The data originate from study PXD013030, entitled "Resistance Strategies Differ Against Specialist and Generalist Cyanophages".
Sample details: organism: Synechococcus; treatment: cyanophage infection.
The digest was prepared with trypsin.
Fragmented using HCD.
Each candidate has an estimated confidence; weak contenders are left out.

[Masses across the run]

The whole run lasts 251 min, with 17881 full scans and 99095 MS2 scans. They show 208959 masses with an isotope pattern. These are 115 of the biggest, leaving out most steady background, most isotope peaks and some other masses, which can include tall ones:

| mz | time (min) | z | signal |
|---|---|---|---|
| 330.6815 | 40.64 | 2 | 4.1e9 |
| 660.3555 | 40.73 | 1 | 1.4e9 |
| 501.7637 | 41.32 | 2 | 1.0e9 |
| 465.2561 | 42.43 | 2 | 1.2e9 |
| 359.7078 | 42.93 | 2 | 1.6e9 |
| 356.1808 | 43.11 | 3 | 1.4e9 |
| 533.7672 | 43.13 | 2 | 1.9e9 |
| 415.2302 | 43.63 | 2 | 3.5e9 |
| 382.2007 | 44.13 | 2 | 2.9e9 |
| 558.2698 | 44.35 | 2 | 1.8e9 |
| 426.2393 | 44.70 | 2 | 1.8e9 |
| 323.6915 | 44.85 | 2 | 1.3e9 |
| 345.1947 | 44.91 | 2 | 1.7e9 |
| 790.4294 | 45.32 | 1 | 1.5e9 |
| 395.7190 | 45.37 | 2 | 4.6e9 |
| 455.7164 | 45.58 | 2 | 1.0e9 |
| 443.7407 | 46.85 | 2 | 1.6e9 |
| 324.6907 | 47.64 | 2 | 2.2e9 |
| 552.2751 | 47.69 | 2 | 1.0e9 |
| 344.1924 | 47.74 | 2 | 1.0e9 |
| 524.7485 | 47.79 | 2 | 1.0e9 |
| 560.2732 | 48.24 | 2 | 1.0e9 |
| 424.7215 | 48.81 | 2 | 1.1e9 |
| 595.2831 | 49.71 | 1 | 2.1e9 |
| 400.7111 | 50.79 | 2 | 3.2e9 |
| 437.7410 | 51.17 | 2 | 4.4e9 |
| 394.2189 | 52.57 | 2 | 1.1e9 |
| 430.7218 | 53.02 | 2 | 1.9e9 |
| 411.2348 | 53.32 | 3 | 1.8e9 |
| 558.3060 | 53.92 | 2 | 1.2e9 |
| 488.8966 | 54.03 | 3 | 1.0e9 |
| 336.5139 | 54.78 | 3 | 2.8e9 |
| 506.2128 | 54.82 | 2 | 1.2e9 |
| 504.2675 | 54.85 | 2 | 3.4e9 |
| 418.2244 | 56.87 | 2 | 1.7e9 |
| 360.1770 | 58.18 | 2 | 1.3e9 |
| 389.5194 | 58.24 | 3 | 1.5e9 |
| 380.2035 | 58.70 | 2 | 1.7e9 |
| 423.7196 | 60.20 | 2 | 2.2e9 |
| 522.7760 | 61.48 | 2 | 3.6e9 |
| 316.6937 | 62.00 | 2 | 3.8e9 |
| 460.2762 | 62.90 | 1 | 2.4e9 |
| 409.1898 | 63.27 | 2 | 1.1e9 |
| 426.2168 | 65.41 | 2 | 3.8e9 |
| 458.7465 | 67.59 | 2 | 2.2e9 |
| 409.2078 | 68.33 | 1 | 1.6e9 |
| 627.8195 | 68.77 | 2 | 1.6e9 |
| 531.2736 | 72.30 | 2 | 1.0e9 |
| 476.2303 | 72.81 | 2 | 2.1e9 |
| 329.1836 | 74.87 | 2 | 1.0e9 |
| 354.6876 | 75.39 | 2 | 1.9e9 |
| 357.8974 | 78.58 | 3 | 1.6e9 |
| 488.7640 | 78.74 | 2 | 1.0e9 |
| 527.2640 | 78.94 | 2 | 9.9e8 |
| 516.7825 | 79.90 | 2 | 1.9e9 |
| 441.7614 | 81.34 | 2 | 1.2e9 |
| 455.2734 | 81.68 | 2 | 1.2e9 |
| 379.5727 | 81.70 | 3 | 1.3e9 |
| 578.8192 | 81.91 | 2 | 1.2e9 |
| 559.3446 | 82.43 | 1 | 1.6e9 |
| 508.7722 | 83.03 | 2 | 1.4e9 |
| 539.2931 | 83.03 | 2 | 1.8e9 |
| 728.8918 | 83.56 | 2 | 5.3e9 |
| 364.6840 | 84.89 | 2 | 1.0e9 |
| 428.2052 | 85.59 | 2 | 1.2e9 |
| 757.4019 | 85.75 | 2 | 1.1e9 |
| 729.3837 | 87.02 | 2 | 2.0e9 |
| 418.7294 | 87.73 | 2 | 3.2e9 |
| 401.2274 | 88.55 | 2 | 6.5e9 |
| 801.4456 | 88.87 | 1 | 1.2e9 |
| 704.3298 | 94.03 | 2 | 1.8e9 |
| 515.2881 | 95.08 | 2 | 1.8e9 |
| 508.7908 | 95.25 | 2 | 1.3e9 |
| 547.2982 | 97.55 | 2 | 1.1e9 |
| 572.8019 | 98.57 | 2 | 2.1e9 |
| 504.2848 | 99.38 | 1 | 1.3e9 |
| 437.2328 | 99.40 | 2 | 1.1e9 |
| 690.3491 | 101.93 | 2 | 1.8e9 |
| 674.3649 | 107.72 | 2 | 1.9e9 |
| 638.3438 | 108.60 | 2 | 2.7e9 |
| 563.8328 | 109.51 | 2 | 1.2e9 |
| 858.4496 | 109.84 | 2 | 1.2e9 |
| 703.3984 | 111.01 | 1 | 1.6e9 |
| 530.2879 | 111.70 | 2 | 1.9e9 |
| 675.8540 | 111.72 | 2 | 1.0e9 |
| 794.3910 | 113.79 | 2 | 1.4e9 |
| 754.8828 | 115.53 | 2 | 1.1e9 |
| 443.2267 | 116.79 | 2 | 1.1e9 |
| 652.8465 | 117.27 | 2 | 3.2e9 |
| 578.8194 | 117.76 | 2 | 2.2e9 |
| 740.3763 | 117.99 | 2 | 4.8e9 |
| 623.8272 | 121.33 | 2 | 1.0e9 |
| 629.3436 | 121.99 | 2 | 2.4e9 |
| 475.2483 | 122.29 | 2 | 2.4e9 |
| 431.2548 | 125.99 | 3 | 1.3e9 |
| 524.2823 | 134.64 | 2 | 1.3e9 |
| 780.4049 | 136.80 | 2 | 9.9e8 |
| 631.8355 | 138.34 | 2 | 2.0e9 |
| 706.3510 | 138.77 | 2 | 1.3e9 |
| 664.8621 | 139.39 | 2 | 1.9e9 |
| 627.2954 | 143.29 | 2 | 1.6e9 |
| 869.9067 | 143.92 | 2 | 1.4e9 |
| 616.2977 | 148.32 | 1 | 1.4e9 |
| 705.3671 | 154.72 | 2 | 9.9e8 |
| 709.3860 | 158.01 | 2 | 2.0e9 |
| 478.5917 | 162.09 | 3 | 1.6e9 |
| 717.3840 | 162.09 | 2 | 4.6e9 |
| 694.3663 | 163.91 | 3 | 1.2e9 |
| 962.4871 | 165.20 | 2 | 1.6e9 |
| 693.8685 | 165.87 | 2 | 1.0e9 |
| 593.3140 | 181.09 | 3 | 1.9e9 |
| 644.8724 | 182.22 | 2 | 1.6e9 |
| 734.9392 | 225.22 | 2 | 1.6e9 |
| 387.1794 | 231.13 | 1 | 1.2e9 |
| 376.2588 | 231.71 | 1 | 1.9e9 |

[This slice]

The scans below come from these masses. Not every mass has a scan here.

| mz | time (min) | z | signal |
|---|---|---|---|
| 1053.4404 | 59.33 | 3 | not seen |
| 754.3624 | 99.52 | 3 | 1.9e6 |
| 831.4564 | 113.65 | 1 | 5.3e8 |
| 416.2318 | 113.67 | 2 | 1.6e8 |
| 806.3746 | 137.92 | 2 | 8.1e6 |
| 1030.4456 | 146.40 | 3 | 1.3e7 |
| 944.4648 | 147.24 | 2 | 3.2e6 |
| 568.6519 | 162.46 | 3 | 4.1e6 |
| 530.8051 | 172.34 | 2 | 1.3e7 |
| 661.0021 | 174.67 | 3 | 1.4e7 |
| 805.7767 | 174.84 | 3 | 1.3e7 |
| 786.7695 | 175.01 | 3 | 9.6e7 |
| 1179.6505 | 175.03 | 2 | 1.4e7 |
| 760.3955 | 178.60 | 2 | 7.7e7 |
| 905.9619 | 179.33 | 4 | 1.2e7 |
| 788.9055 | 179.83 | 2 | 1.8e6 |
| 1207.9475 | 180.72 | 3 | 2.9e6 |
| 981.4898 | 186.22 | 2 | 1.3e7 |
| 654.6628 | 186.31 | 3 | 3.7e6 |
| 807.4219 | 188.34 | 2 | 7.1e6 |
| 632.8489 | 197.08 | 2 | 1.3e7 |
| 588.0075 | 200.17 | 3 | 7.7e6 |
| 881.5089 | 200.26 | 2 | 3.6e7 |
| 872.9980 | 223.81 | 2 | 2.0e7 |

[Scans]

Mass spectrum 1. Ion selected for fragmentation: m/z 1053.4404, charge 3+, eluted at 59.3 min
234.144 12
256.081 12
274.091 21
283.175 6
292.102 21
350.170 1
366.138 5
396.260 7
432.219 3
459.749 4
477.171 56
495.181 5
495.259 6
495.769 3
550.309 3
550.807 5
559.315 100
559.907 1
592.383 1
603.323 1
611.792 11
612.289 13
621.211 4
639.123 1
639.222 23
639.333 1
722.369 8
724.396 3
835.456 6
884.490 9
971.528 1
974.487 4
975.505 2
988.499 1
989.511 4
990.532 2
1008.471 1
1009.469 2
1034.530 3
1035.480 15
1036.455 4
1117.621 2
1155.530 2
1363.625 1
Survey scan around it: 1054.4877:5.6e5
Annotated peaks: -
Ranking: unknown

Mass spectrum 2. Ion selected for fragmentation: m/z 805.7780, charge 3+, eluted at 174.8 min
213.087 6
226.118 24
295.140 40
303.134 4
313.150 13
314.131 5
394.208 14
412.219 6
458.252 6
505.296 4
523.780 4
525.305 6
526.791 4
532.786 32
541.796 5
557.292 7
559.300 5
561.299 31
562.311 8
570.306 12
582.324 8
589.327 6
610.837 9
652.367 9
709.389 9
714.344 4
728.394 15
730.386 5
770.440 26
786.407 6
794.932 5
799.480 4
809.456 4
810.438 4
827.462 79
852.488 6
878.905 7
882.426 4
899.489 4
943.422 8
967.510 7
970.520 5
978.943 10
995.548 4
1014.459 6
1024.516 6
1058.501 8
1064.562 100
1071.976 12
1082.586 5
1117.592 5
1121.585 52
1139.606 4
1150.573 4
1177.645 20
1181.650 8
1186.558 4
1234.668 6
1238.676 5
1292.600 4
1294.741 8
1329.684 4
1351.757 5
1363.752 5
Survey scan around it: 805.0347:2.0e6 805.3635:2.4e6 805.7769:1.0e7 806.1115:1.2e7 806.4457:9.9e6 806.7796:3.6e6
Annotated peaks:
y5	505.296
y6	652.367
y8	852.488
y9	967.510
y10	1064.562
y10++	532.786
y11	1177.645
y11++	589.327
y13	1363.752
y15++	794.932
b6	728.394
b7	827.462
b9++	526.791
b10	1139.606
b10++	570.306
b11	1238.676
b12	1351.757
y10-H2O++	523.780
b5-NH3	582.324
b7-H2O	809.456
b7-NH3	810.438
b10-H2O++	561.299
b11-H2O++	610.837
PD internal	213.087
PQ internal	226.118
PQS-H2O internal	295.140
PQS internal	313.150
VPQS internal	412.219
PQSVL internal	525.305
Ranking: {"[Carbamidomethyl]-KLTQAEVPQSVLPDTVFTASVK": "20%", "K[Carbamidomethyl]LTQAEVPQSVLPDTVFTASVK": "15%"}
Same sequence; the site is what is uncertain.

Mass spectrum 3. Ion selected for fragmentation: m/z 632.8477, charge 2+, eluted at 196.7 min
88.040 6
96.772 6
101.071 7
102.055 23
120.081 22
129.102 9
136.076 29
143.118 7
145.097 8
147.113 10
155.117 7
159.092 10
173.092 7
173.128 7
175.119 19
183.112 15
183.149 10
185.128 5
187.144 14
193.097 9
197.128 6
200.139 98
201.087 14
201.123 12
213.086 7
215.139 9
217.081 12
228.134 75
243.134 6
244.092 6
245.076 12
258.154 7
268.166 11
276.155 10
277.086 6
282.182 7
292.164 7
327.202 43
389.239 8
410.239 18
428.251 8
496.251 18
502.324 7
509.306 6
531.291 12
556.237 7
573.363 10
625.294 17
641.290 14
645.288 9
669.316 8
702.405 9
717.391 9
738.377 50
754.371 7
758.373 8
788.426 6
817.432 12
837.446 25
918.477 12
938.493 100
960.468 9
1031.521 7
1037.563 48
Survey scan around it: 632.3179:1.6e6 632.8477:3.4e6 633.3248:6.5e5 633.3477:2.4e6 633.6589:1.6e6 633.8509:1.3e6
Annotated peaks:
y1	175.119
y4	496.251
y5	625.294
y6	738.377
y7	837.446
y8	938.493
y9	1037.563
b2	228.134
b3	327.202
b4	428.251
b4-H2O	410.239
b5-H2O	509.306
a2	200.139
VT-CO internal	173.128
VT-H2O internal	183.112
VT internal	201.123
IE-CO internal	215.139
ES internal	217.081
IE internal	243.134
imm E	102.055
imm Y	136.076
Ranking: {"NLVTVIESAYR": "99%"}

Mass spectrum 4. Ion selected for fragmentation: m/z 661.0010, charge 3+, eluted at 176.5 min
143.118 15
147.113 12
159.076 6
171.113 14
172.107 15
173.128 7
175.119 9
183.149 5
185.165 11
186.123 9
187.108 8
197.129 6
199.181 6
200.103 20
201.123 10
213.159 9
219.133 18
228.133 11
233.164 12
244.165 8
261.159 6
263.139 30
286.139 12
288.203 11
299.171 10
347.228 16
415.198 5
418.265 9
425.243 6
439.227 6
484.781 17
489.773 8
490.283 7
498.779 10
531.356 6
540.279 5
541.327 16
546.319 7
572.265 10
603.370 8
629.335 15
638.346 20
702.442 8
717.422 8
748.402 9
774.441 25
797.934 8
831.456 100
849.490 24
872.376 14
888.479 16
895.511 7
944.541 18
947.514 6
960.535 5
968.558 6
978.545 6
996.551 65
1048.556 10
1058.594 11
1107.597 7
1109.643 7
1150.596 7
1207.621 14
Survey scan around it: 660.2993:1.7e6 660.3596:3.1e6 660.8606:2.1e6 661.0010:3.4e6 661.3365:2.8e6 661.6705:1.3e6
Annotated peaks: -
Ranking: no reliable match

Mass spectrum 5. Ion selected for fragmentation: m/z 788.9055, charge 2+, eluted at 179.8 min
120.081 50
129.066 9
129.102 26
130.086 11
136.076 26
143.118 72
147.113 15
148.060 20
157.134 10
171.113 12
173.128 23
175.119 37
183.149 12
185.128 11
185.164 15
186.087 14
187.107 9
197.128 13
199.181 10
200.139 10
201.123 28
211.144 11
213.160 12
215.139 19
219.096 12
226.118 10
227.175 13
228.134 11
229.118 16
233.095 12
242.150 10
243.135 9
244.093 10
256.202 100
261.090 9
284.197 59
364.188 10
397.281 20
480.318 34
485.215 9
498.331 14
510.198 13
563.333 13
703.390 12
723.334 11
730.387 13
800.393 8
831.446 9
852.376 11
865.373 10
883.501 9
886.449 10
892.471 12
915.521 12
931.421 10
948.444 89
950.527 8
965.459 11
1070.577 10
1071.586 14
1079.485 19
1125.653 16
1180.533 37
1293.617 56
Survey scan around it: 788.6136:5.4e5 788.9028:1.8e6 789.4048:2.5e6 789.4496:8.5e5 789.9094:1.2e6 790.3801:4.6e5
Annotated peaks:
y1	175.119
y8	948.444
y9	1079.485
y10	1180.533
y11	1293.617
b1	171.113
b2	284.197
b3	397.281
b4	498.331
y8-NH3	931.421
b4-H2O	480.318
a1	143.118
a2	256.202
SI-CO internal	173.128
LT-H2O internal	197.128
IL-CO internal	199.181
SI internal	201.123
LT internal	215.139
IL internal	227.175
TM internal	233.095
IE internal	243.135
Ranking: {"[Carbamidomethyl]-LILTMPESMSIER": "85%"}

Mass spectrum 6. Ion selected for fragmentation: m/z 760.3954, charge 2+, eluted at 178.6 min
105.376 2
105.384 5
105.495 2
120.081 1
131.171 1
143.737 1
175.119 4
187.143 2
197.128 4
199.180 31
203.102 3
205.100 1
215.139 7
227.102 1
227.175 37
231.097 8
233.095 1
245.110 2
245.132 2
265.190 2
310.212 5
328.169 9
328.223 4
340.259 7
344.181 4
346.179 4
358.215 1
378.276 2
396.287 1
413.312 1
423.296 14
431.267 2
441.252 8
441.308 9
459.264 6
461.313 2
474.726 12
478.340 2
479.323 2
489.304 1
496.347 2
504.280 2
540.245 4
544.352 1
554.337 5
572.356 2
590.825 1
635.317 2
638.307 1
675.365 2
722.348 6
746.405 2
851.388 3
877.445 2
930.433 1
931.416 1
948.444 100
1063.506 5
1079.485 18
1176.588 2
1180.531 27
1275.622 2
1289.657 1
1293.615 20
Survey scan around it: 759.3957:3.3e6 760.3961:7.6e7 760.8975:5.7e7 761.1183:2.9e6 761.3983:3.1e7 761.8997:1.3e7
Against scan 5, the neutral mass is about 57.02 Da lighter. Recurring here: that scan's y1, y8, y9, y10 and y11. Shifted by that mass: that scan's b2 to 227.175, b3 to 340.259, b4 to 441.308.
Annotated peaks:
y1	175.119
y4	504.280
y5	635.317
y6	722.348
y7	851.388
y8	948.444
y8++	474.726
y9	1079.485
y9++	540.245
y10	1180.531
y11	1293.615
b2	227.175
b3	340.259
b4	441.308
y8-H2O	930.433
y8-NH3	931.416
y11-H2O++	638.307
b4-H2O	423.296
b5-H2O	554.337
a2	199.180
a4	413.312
LT-CO internal	187.143
LT-H2O internal	197.128
TM-CO internal	205.100
LT internal	215.139
PE internal	227.102
TM internal	233.095
ILT-H2O internal	310.212
LTM-H2O internal	328.169
ILT internal	328.223
LTM internal	346.179
ILTM internal	459.264
Ranking: {"LILTMPESMSIER": "99%"}

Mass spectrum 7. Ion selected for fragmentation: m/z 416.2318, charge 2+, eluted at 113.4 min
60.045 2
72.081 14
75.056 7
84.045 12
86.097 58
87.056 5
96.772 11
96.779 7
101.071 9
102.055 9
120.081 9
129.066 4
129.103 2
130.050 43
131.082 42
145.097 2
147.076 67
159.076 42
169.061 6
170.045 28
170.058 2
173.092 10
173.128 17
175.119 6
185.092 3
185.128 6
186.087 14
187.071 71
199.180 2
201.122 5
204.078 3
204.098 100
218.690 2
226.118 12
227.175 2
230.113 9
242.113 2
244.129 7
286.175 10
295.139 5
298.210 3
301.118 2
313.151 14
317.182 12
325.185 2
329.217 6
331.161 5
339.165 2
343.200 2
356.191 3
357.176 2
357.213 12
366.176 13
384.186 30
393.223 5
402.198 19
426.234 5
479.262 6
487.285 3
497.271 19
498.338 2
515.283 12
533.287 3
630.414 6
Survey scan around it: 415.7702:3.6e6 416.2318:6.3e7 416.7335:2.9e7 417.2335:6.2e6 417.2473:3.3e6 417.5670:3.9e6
Annotated peaks:
y1	147.076
y2	204.098
y3	317.182
b2	159.076
b3	230.113
b4	331.161
b5	402.198
b6	515.283
y1-H2O	129.066
y1-NH3	130.050
y2-H2O	186.087
y2-NH3	187.071
b4-H2O	313.151
b5-H2O	384.186
b6-H2O	497.271
a1	60.045
a2	131.082
a6	487.285
AT-CO internal	145.097
AT internal	173.092
AL internal	185.128
LI-CO internal	199.180
AAT-H2O internal	226.118
LI internal	227.175
AAT internal	244.129
TAL internal	286.175
ALI internal	298.210
ATAL internal	357.213
imm Q-NH3	84.045
imm L/I	86.097
imm Q	101.071
Ranking: {"SAATALIGQ": "99%"}

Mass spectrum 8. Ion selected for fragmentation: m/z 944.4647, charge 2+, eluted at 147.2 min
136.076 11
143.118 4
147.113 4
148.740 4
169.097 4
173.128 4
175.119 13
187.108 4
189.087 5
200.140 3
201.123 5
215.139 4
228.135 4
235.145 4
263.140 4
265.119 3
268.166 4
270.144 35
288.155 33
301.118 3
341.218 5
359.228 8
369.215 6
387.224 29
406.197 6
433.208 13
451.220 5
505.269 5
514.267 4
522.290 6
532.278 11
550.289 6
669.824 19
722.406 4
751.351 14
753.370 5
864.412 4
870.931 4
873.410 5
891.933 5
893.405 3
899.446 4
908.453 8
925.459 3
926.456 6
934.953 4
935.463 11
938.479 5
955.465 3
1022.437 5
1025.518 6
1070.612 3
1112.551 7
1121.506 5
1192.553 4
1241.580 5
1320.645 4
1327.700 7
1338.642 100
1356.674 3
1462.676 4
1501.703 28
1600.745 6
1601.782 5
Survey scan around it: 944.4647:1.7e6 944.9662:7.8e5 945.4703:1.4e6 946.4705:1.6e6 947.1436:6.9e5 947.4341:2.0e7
Annotated peaks: -
Ranking: no confident match

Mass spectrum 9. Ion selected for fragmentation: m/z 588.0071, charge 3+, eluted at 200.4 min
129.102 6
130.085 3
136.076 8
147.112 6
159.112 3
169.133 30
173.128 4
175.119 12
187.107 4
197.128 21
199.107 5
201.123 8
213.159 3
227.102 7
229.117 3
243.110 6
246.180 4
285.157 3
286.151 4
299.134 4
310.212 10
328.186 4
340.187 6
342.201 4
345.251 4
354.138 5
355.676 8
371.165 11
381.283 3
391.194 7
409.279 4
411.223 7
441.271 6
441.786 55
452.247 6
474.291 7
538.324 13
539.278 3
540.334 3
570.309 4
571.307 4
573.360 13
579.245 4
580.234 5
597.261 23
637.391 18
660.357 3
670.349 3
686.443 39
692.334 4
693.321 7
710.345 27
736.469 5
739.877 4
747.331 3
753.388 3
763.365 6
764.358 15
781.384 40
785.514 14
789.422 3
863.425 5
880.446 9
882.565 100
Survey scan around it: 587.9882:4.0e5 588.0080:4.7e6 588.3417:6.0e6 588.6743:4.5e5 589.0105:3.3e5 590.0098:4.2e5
Annotated peaks:
y1	147.112
y2	246.180
y3	345.251
y3++	173.128
y4	474.291
y5	573.360
y6	686.443
y7	785.514
y8	882.565
y8++	441.786
b2	243.110
b3	371.165
b5	597.261
b6	710.345
b7	781.384
b8	880.446
y1-H2O	129.102
y1-NH3	130.085
b3-NH3	354.138
b5-NH3	580.234
b6-H2O	692.334
b6-NH3	693.321
b7-H2O	763.365
b7-NH3	764.358
b8-NH3	863.425
a7	753.388
VP-CO internal	169.133
VP internal	197.128
PE-CO internal	199.107
VE-CO internal	201.123
VL internal	213.159
PE internal	227.102
VE internal	229.117
PVL internal	310.212
VEV internal	328.186
PEI internal	340.187
LVE internal	342.201
VPVL internal	409.279
PEIA internal	411.223
VLVE internal	441.271
PVLVE internal	538.324
PVLVEV internal	637.391
Ranking: {"QNQPEIAVPVLVEVVK": "99%"}

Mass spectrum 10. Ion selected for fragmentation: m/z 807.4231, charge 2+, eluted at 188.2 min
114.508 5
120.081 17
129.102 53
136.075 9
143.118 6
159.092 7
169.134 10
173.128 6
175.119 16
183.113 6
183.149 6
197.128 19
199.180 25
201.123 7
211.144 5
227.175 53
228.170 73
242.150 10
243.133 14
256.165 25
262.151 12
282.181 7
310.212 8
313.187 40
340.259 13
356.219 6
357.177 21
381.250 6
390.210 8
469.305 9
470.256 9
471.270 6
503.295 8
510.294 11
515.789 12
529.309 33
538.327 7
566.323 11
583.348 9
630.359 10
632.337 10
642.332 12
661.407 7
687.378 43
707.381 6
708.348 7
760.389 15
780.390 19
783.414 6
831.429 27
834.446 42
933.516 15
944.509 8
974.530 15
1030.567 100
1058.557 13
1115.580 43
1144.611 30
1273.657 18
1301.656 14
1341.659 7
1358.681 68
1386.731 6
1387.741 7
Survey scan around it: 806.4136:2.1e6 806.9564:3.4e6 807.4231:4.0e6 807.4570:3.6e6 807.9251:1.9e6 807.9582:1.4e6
Annotated peaks:
y1	175.119
y2	262.151
y3	390.210
y4	503.295
y5	632.337
y6	760.389
y7	831.429
y8	944.509
y9	1058.557
y10	1115.580
y11	1301.656
y12	1358.681
b2	256.165
b3	313.187
b7	783.414
y11-H2O++	642.332
y12-NH3	1341.659
a1	129.102
a2	228.170
LQ internal	242.150
EL internal	243.133
imm W	159.092
Ranking: {"[Carbamidomethyl]-VVGWGNLAQELQSR": "70%"}

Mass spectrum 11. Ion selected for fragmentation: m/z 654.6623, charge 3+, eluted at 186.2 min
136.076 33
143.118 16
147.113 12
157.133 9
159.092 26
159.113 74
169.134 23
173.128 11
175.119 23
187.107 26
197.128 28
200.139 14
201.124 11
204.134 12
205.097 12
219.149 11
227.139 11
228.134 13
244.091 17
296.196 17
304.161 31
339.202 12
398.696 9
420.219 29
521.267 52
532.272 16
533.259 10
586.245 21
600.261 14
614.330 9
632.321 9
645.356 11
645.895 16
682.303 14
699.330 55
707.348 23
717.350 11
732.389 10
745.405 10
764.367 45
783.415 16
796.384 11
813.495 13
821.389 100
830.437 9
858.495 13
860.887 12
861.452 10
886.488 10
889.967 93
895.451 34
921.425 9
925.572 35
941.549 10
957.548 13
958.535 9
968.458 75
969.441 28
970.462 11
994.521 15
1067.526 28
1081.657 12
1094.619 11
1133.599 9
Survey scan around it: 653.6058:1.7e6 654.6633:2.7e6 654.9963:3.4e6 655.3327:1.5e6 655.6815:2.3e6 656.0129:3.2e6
Annotated peaks:
y1	175.119
y4	420.219
y5	521.267
y6	707.348
y7	764.367
y8	821.389
y9	968.458
y10	1067.526
y12++	632.321
b5	600.261
b6	699.330
b7	796.384
b8	895.451
b9	994.521
b6-NH3	682.303
a2	201.124
VP-CO internal	169.134
VP internal	197.128
QV-CO internal	200.139
FG internal	205.097
QV internal	228.134
DQ internal	244.091
VPV internal	296.196
imm W	159.092
Ranking: {"IDQDQVPVVFGGWTSASR": "99%"}

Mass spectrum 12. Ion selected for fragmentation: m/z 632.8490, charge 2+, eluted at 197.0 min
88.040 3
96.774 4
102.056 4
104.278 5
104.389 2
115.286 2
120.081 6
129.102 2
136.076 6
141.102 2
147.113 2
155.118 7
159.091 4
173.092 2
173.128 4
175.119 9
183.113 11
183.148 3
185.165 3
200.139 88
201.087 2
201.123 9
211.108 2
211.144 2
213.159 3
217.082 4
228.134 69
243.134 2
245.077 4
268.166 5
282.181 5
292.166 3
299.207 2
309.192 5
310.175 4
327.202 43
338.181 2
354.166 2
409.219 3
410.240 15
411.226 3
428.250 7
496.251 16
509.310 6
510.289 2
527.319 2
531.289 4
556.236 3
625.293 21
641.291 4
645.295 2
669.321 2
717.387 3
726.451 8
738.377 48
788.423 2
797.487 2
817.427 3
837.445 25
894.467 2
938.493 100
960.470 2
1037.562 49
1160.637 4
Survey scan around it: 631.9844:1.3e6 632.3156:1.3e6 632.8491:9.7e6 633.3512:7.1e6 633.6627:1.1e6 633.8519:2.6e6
The same precursor as scan 3 and at about the same time. Recurring here: scan 3's b4, y1, y4, y5, y6, y7, y8 and y9.
Annotated peaks:
y1	175.119
y2	338.181
y3	409.219
y4	496.251
y5	625.293
y6	738.377
y7	837.445
y8	938.493
y9	1037.562
b2	228.134
b3	327.202
b4	428.250
b5	527.319
b2-NH3	211.108
b3-H2O	309.192
b3-NH3	310.175
b4-H2O	410.240
b4-NH3	411.226
b5-H2O	509.310
b5-NH3	510.289
a2	200.139
a3	299.207
VT-CO internal	173.128
VT-H2O internal	183.113
LV-CO internal	185.165
VT internal	201.123
LV internal	213.159
ES internal	217.082
IE internal	243.134
imm E	102.056
imm Y	136.076
Ranking: {"NLVTVIESAYR": "99%"}

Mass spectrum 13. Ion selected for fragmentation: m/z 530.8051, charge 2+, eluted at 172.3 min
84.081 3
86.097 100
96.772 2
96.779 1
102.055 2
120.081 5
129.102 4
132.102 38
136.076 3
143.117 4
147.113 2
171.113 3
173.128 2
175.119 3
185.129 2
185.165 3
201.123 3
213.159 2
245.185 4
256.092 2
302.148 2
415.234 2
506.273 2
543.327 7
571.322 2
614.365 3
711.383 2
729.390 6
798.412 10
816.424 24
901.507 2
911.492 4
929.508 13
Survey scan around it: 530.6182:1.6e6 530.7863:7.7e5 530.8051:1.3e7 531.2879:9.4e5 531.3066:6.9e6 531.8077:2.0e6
Annotated peaks:
y1	132.102
y2	245.185
b5	543.327
b6	614.365
b7	729.390
b8	816.424
b9	929.508
b7-H2O	711.383
b8-H2O	798.412
b9-H2O	911.492
a9	901.507
SL-CO internal	173.128
IA internal	185.129
SL internal	201.123
GPF internal	302.148
GPFI internal	415.234
imm K-NH3	84.081
imm L/I	86.097
imm F	120.081
Ranking: {"KGPFIADSLL": "99%"}

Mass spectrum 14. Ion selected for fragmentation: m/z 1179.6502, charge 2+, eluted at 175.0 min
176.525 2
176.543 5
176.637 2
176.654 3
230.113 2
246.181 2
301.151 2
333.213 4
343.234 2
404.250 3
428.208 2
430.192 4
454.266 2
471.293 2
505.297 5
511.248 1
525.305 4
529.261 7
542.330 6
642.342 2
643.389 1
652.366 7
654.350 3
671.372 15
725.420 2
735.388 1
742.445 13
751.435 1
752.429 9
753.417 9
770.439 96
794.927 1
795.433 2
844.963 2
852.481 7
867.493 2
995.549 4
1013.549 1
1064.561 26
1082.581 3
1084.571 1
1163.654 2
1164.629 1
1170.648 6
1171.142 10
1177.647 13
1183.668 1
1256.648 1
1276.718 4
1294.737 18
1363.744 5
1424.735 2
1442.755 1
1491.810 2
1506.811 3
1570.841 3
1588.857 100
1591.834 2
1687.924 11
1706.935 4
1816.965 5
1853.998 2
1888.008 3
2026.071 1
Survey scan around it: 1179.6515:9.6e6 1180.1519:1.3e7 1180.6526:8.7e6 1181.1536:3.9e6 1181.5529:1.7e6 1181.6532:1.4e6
Annotated peaks:
y2	246.181
y3	333.213
y4	404.250
y5	505.297
y6	652.366
y7	751.435
y8	852.481
y10	1064.561
y11	1177.647
y12	1276.718
y13	1363.744
y14	1491.810
y15	1588.857
y15++	794.927
y16	1687.924
y17	1816.965
y18	1888.008
b3	343.234
b4	471.293
b5	542.330
b6	671.372
b7	770.439
b8	867.493
b9	995.549
b10	1082.581
b12	1294.737
b14	1506.811
b16	1706.935
b17	1853.998
b19	2026.071
b19++	1013.549
y15-H2O	1570.841
b4-NH3	454.266
b5-NH3	525.305
b6-NH3	654.350
b7-H2O	752.429
b7-NH3	753.417
b11-NH3	1164.629
b15-H2O++	795.433
b16-H2O++	844.963
a7	742.445
parent-H2O++	1170.648
parent-NH3++	1171.142
TQ internal	230.113
TQA internal	301.151
TQAE internal	430.192
Ranking: {"KLTQAEVPQSVLPDTVFTASVK": "99%"}

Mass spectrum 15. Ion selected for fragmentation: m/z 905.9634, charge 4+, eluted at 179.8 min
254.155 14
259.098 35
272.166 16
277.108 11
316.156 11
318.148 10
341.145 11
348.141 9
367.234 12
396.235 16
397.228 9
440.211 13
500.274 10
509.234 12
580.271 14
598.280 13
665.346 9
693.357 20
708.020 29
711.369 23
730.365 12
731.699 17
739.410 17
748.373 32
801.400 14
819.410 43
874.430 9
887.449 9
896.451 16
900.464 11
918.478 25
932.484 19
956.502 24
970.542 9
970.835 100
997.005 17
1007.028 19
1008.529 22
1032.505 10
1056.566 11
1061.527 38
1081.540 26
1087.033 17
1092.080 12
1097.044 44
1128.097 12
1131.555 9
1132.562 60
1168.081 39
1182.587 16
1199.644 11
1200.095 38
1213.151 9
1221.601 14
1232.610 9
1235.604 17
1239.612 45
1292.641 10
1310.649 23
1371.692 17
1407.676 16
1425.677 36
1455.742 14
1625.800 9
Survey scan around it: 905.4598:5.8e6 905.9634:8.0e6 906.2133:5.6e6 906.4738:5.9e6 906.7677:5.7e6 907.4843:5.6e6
Annotated peaks:
y9	1131.555
y16++	956.502
y17++	1007.028
y18++	1056.566
y19++	1092.080
y21++	1199.644
y24++	1371.692
y26++	1455.742
y26+++	970.835
y27+++	1008.529
b4	341.145
b7	598.280
b8	711.369
b6-H2O	509.234
b7-H2O	580.271
b8-H2O	693.357
Ranking: {"GGPESVALPASEQSQAVTPVKVEEVDADLEDLK[Carbamidomethyl]R": "15%", "GGPESVALPASEQSQAVTPVKVEEVDADLE[Carbamidomethyl]DLKR": "5%", "GGPESVALPASEQSQAVTPVKVEEVDADLED[Carbamidomethyl]LKR": "5%", "GGPESVALPASEQSQAVTPVKVEEVDAD[Carbamidomethyl]LEDLKR": "5%"}
Same sequence; the site is what is uncertain.

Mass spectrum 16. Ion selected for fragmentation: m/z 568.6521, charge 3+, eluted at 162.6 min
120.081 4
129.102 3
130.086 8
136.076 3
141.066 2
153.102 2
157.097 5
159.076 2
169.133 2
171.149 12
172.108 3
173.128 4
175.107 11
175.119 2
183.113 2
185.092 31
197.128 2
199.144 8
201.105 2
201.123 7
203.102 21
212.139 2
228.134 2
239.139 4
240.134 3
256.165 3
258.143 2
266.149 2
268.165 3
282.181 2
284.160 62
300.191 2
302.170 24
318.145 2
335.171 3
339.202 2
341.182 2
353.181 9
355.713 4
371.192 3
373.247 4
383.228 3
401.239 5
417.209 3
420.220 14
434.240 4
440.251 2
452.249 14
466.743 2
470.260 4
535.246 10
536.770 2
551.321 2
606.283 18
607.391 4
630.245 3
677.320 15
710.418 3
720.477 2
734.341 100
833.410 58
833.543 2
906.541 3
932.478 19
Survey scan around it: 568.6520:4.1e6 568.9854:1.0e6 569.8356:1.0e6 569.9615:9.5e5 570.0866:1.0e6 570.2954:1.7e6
Annotated peaks:
y5	607.391
y6	720.477
b6	630.245
y1-H2O	129.102
y1-NH3	130.086
a2	172.108
Ranking: {"[Carbamidomethyl]-AADSNNLQILPHILK": "40%"}

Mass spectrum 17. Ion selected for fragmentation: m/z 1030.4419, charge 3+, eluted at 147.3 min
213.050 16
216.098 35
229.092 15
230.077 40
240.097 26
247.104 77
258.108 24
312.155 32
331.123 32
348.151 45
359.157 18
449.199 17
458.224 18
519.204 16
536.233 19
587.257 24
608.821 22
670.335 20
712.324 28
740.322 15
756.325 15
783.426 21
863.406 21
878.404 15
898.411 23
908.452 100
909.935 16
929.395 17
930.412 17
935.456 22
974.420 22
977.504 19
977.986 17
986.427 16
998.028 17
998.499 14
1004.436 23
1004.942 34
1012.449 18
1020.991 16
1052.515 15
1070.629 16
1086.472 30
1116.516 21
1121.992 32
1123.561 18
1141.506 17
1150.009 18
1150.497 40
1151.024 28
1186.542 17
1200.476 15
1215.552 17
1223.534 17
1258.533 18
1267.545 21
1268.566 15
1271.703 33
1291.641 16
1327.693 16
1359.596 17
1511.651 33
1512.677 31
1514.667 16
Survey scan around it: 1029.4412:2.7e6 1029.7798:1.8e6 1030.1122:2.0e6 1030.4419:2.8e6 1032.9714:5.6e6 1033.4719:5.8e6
Annotated peaks: -
Ranking: unknown

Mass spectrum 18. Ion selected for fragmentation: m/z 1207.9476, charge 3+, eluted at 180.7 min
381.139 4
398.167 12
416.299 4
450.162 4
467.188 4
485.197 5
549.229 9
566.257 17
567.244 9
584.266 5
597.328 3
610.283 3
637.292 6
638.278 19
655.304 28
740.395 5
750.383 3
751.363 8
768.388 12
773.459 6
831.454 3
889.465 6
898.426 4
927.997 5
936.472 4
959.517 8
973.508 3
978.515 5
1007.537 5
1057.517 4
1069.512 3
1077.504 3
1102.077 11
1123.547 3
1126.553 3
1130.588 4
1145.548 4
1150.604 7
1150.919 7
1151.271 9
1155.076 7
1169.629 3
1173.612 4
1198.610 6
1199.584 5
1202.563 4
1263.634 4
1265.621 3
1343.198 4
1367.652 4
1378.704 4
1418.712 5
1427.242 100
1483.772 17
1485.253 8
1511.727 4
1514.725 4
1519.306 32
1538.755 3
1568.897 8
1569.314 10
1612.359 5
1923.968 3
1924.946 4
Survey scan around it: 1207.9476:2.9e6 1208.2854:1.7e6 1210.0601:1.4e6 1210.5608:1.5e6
Annotated peaks: -
Ranking: unassigned

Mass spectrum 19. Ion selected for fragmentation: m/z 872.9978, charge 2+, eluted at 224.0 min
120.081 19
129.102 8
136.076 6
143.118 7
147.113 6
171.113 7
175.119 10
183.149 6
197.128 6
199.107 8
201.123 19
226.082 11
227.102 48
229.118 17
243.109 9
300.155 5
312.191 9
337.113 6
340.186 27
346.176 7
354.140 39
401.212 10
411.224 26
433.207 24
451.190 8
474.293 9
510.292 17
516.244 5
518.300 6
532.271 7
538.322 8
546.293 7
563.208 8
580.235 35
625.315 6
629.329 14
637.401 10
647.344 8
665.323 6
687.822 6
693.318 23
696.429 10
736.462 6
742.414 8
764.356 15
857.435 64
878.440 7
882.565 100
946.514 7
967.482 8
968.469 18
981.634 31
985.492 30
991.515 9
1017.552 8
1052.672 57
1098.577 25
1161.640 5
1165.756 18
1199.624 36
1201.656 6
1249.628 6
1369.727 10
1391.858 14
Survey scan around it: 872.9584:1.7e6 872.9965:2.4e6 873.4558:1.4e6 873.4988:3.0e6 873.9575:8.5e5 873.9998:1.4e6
Compared with scan 9, the neutral mass is about 17.02 Da lighter. The peaks in common include scan 9's y1, y4 and y8. Shifted by that mass: that scan's b3 to 354.140, b5 to 580.235, b6 to 693.318, b7 to 764.356.
Annotated peaks:
y1	147.113
y4	474.293
y8	882.565
y9	981.634
y10	1052.672
y11	1165.756
y13	1391.858
y13++	696.429
b2	226.082
b3	354.140
b4	451.190
b5	580.235
b6	693.318
b7	764.356
y1-H2O	129.102
b3-NH3	337.113
b5-NH3	563.208
a6	665.323
PEI internal	340.186
PEIA internal	411.224
PEIAV internal	510.292
PVLVE internal	538.322
Ranking: {"[Gln->pyro-Glu]-QNQPEIAVPVLVEVVK": "99%"}

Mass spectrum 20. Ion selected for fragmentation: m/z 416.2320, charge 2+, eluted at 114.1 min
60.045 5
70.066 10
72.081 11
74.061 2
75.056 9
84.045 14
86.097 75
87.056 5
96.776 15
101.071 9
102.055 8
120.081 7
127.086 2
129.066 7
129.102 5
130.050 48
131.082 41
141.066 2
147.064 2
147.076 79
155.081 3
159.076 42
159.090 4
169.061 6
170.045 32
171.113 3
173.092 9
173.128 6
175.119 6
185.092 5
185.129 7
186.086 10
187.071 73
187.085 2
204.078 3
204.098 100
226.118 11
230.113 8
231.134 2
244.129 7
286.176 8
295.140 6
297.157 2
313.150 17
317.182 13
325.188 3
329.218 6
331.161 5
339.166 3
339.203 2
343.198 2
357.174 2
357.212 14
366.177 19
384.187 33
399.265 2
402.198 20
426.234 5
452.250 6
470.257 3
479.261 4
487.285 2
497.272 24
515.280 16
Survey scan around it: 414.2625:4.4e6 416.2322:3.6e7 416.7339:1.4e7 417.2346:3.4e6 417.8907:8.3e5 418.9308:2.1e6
The same precursor as scan 7. Shared peaks include scan 7's b2, b3, b4, b5, b6, y1, y2 and y3.
Annotated peaks:
y1	147.076
y2	204.098
y3	317.182
b2	159.076
b3	230.113
b4	331.161
b5	402.198
b6	515.280
y1-H2O	129.066
y1-NH3	130.050
y2-H2O	186.086
y2-NH3	187.071
b2-H2O	141.066
b4-H2O	313.150
b5-H2O	384.187
b6-H2O	497.272
a1	60.045
a2	131.082
a6	487.285
AT-H2O internal	155.081
IG internal	171.113
AT internal	173.092
AL internal	185.129
AAT-H2O internal	226.118
AAT internal	244.129
TAL internal	286.176
ATAL internal	357.212
imm T	74.061
imm Q-NH3	84.045
imm L/I	86.097
imm Q	101.071
Ranking: {"SAATALIGQ": "99%"}

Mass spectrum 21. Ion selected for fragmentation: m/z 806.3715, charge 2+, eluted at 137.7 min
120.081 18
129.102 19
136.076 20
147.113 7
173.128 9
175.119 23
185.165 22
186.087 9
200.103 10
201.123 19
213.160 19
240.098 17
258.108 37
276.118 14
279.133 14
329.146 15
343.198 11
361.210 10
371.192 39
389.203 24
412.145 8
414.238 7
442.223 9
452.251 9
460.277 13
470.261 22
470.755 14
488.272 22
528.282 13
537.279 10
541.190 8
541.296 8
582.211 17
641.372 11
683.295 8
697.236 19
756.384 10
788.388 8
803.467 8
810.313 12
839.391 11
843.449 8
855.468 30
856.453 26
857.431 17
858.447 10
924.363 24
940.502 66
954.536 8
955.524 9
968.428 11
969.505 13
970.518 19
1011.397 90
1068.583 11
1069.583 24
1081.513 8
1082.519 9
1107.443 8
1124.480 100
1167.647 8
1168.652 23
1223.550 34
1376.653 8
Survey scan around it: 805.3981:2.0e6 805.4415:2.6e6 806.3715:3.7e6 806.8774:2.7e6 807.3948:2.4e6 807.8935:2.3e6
Annotated peaks: -
Ranking: unknown

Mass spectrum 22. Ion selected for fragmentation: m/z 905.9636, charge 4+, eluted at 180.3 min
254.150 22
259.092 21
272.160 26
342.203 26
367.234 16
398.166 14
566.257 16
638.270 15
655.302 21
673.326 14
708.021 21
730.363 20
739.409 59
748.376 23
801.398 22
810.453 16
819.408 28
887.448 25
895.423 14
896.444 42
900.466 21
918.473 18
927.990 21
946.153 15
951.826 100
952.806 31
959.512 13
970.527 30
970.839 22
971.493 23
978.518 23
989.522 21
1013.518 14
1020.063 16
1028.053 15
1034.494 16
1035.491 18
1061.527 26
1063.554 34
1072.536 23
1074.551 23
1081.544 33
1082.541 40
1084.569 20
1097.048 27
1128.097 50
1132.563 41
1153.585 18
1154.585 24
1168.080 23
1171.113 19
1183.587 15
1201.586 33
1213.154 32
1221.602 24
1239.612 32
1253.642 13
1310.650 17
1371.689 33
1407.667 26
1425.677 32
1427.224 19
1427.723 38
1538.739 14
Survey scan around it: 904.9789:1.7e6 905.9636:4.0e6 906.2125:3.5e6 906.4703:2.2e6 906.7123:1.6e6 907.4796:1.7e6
Annotated peaks:
y8	959.512
y9	1074.551
y16++	927.990
y17++	978.518
y18++	1028.053
y19++	1063.554
y21++	1171.113
y26++	1427.224
y26+++	951.826
y27+++	989.522
b4	398.166
b7	655.302
b6-H2O	566.257
b10-H2O	918.473
AVT-H2O internal	254.150
AVT internal	272.160
y26++ 13C	1427.723
Ranking: {"[Carbamidomethyl]-GGPESVALPASEQSQAVTPVKVEEVDADLEDLKR": "30%", "GGPE[Carbamidomethyl]SVALPASEQSQAVTPVKVEEVDADLEDLKR": "5%"}
Same sequence; the site is what is uncertain.

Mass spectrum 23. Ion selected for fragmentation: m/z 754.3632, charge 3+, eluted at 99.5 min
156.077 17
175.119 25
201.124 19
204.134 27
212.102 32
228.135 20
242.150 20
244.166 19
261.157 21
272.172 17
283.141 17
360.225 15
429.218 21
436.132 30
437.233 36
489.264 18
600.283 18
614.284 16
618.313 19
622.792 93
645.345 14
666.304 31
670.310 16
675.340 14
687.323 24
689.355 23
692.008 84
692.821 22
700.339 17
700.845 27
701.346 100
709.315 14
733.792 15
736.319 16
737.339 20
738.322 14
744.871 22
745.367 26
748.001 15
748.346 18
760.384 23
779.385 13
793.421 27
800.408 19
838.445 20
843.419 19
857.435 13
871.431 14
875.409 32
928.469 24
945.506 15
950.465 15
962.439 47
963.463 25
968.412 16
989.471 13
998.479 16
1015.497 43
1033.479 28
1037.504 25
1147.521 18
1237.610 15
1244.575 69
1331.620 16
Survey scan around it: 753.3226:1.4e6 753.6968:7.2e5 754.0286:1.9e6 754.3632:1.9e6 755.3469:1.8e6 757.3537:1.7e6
Annotated peaks:
y2	261.157
y3	360.225
y4	489.264
y5	618.313
y6	689.355
y7	760.384
y8	875.409
y9	962.439
y10	1033.479
y11	1147.521
y12	1244.575
y12++	622.792
y13	1331.620
y13++	666.304
b6	687.323
b7	800.408
b8	857.435
b8++	429.218
b9	928.469
b10	1015.497
y12-NH3++	614.284
y14-H2O++	692.821
b10-NH3	998.479
PN internal	212.102
NI internal	228.135
IGA internal	242.150
PNA internal	283.141
Ranking: {"C[Carbamidomethyl]KVNANIGASPNASDAAEEVNK with an M+2 precursor": "99%"}

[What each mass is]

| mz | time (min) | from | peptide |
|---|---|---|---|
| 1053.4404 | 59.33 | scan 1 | unknown |
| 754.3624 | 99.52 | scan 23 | C[Carbamidomethyl]KVNANIGASPNASDAAEEVNK with an M+2 precursor |
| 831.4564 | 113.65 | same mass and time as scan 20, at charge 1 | SAATALIGQ |
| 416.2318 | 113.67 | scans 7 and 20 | SAATALIGQ |
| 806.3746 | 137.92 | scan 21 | unknown |
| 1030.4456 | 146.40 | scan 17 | unknown |
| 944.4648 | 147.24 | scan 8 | unknown |
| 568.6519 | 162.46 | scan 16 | [Carbamidomethyl]-AADSNNLQILPHILK (only a guess) |
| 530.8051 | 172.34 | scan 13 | KGPFIADSLL |
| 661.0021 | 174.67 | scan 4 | unknown |
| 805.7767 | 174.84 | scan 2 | [Carbamidomethyl]-KLTQAEVPQSVLPDTVFTASVK (only a guess) |
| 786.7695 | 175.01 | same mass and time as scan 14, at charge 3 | KLTQAEVPQSVLPDTVFTASVK |
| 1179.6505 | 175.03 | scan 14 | KLTQAEVPQSVLPDTVFTASVK |
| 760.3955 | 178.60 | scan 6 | LILTMPESMSIER |
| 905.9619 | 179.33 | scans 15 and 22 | [Carbamidomethyl]-GGPESVALPASEQSQAVTPVKVEEVDADLEDLKR (only a guess) |
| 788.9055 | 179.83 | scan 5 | [Carbamidomethyl]-LILTMPESMSIER |
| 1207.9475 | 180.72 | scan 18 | unknown |
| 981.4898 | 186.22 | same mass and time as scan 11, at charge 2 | IDQDQVPVVFGGWTSASR |
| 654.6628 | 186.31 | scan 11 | IDQDQVPVVFGGWTSASR |
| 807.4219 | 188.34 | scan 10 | [Carbamidomethyl]-VVGWGNLAQELQSR (uncertain) |
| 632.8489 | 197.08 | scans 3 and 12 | NLVTVIESAYR |
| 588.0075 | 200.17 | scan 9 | QNQPEIAVPVLVEVVK |
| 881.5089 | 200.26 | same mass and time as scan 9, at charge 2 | QNQPEIAVPVLVEVVK |
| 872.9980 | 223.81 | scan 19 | [Gln->pyro-Glu]-QNQPEIAVPVLVEVVK |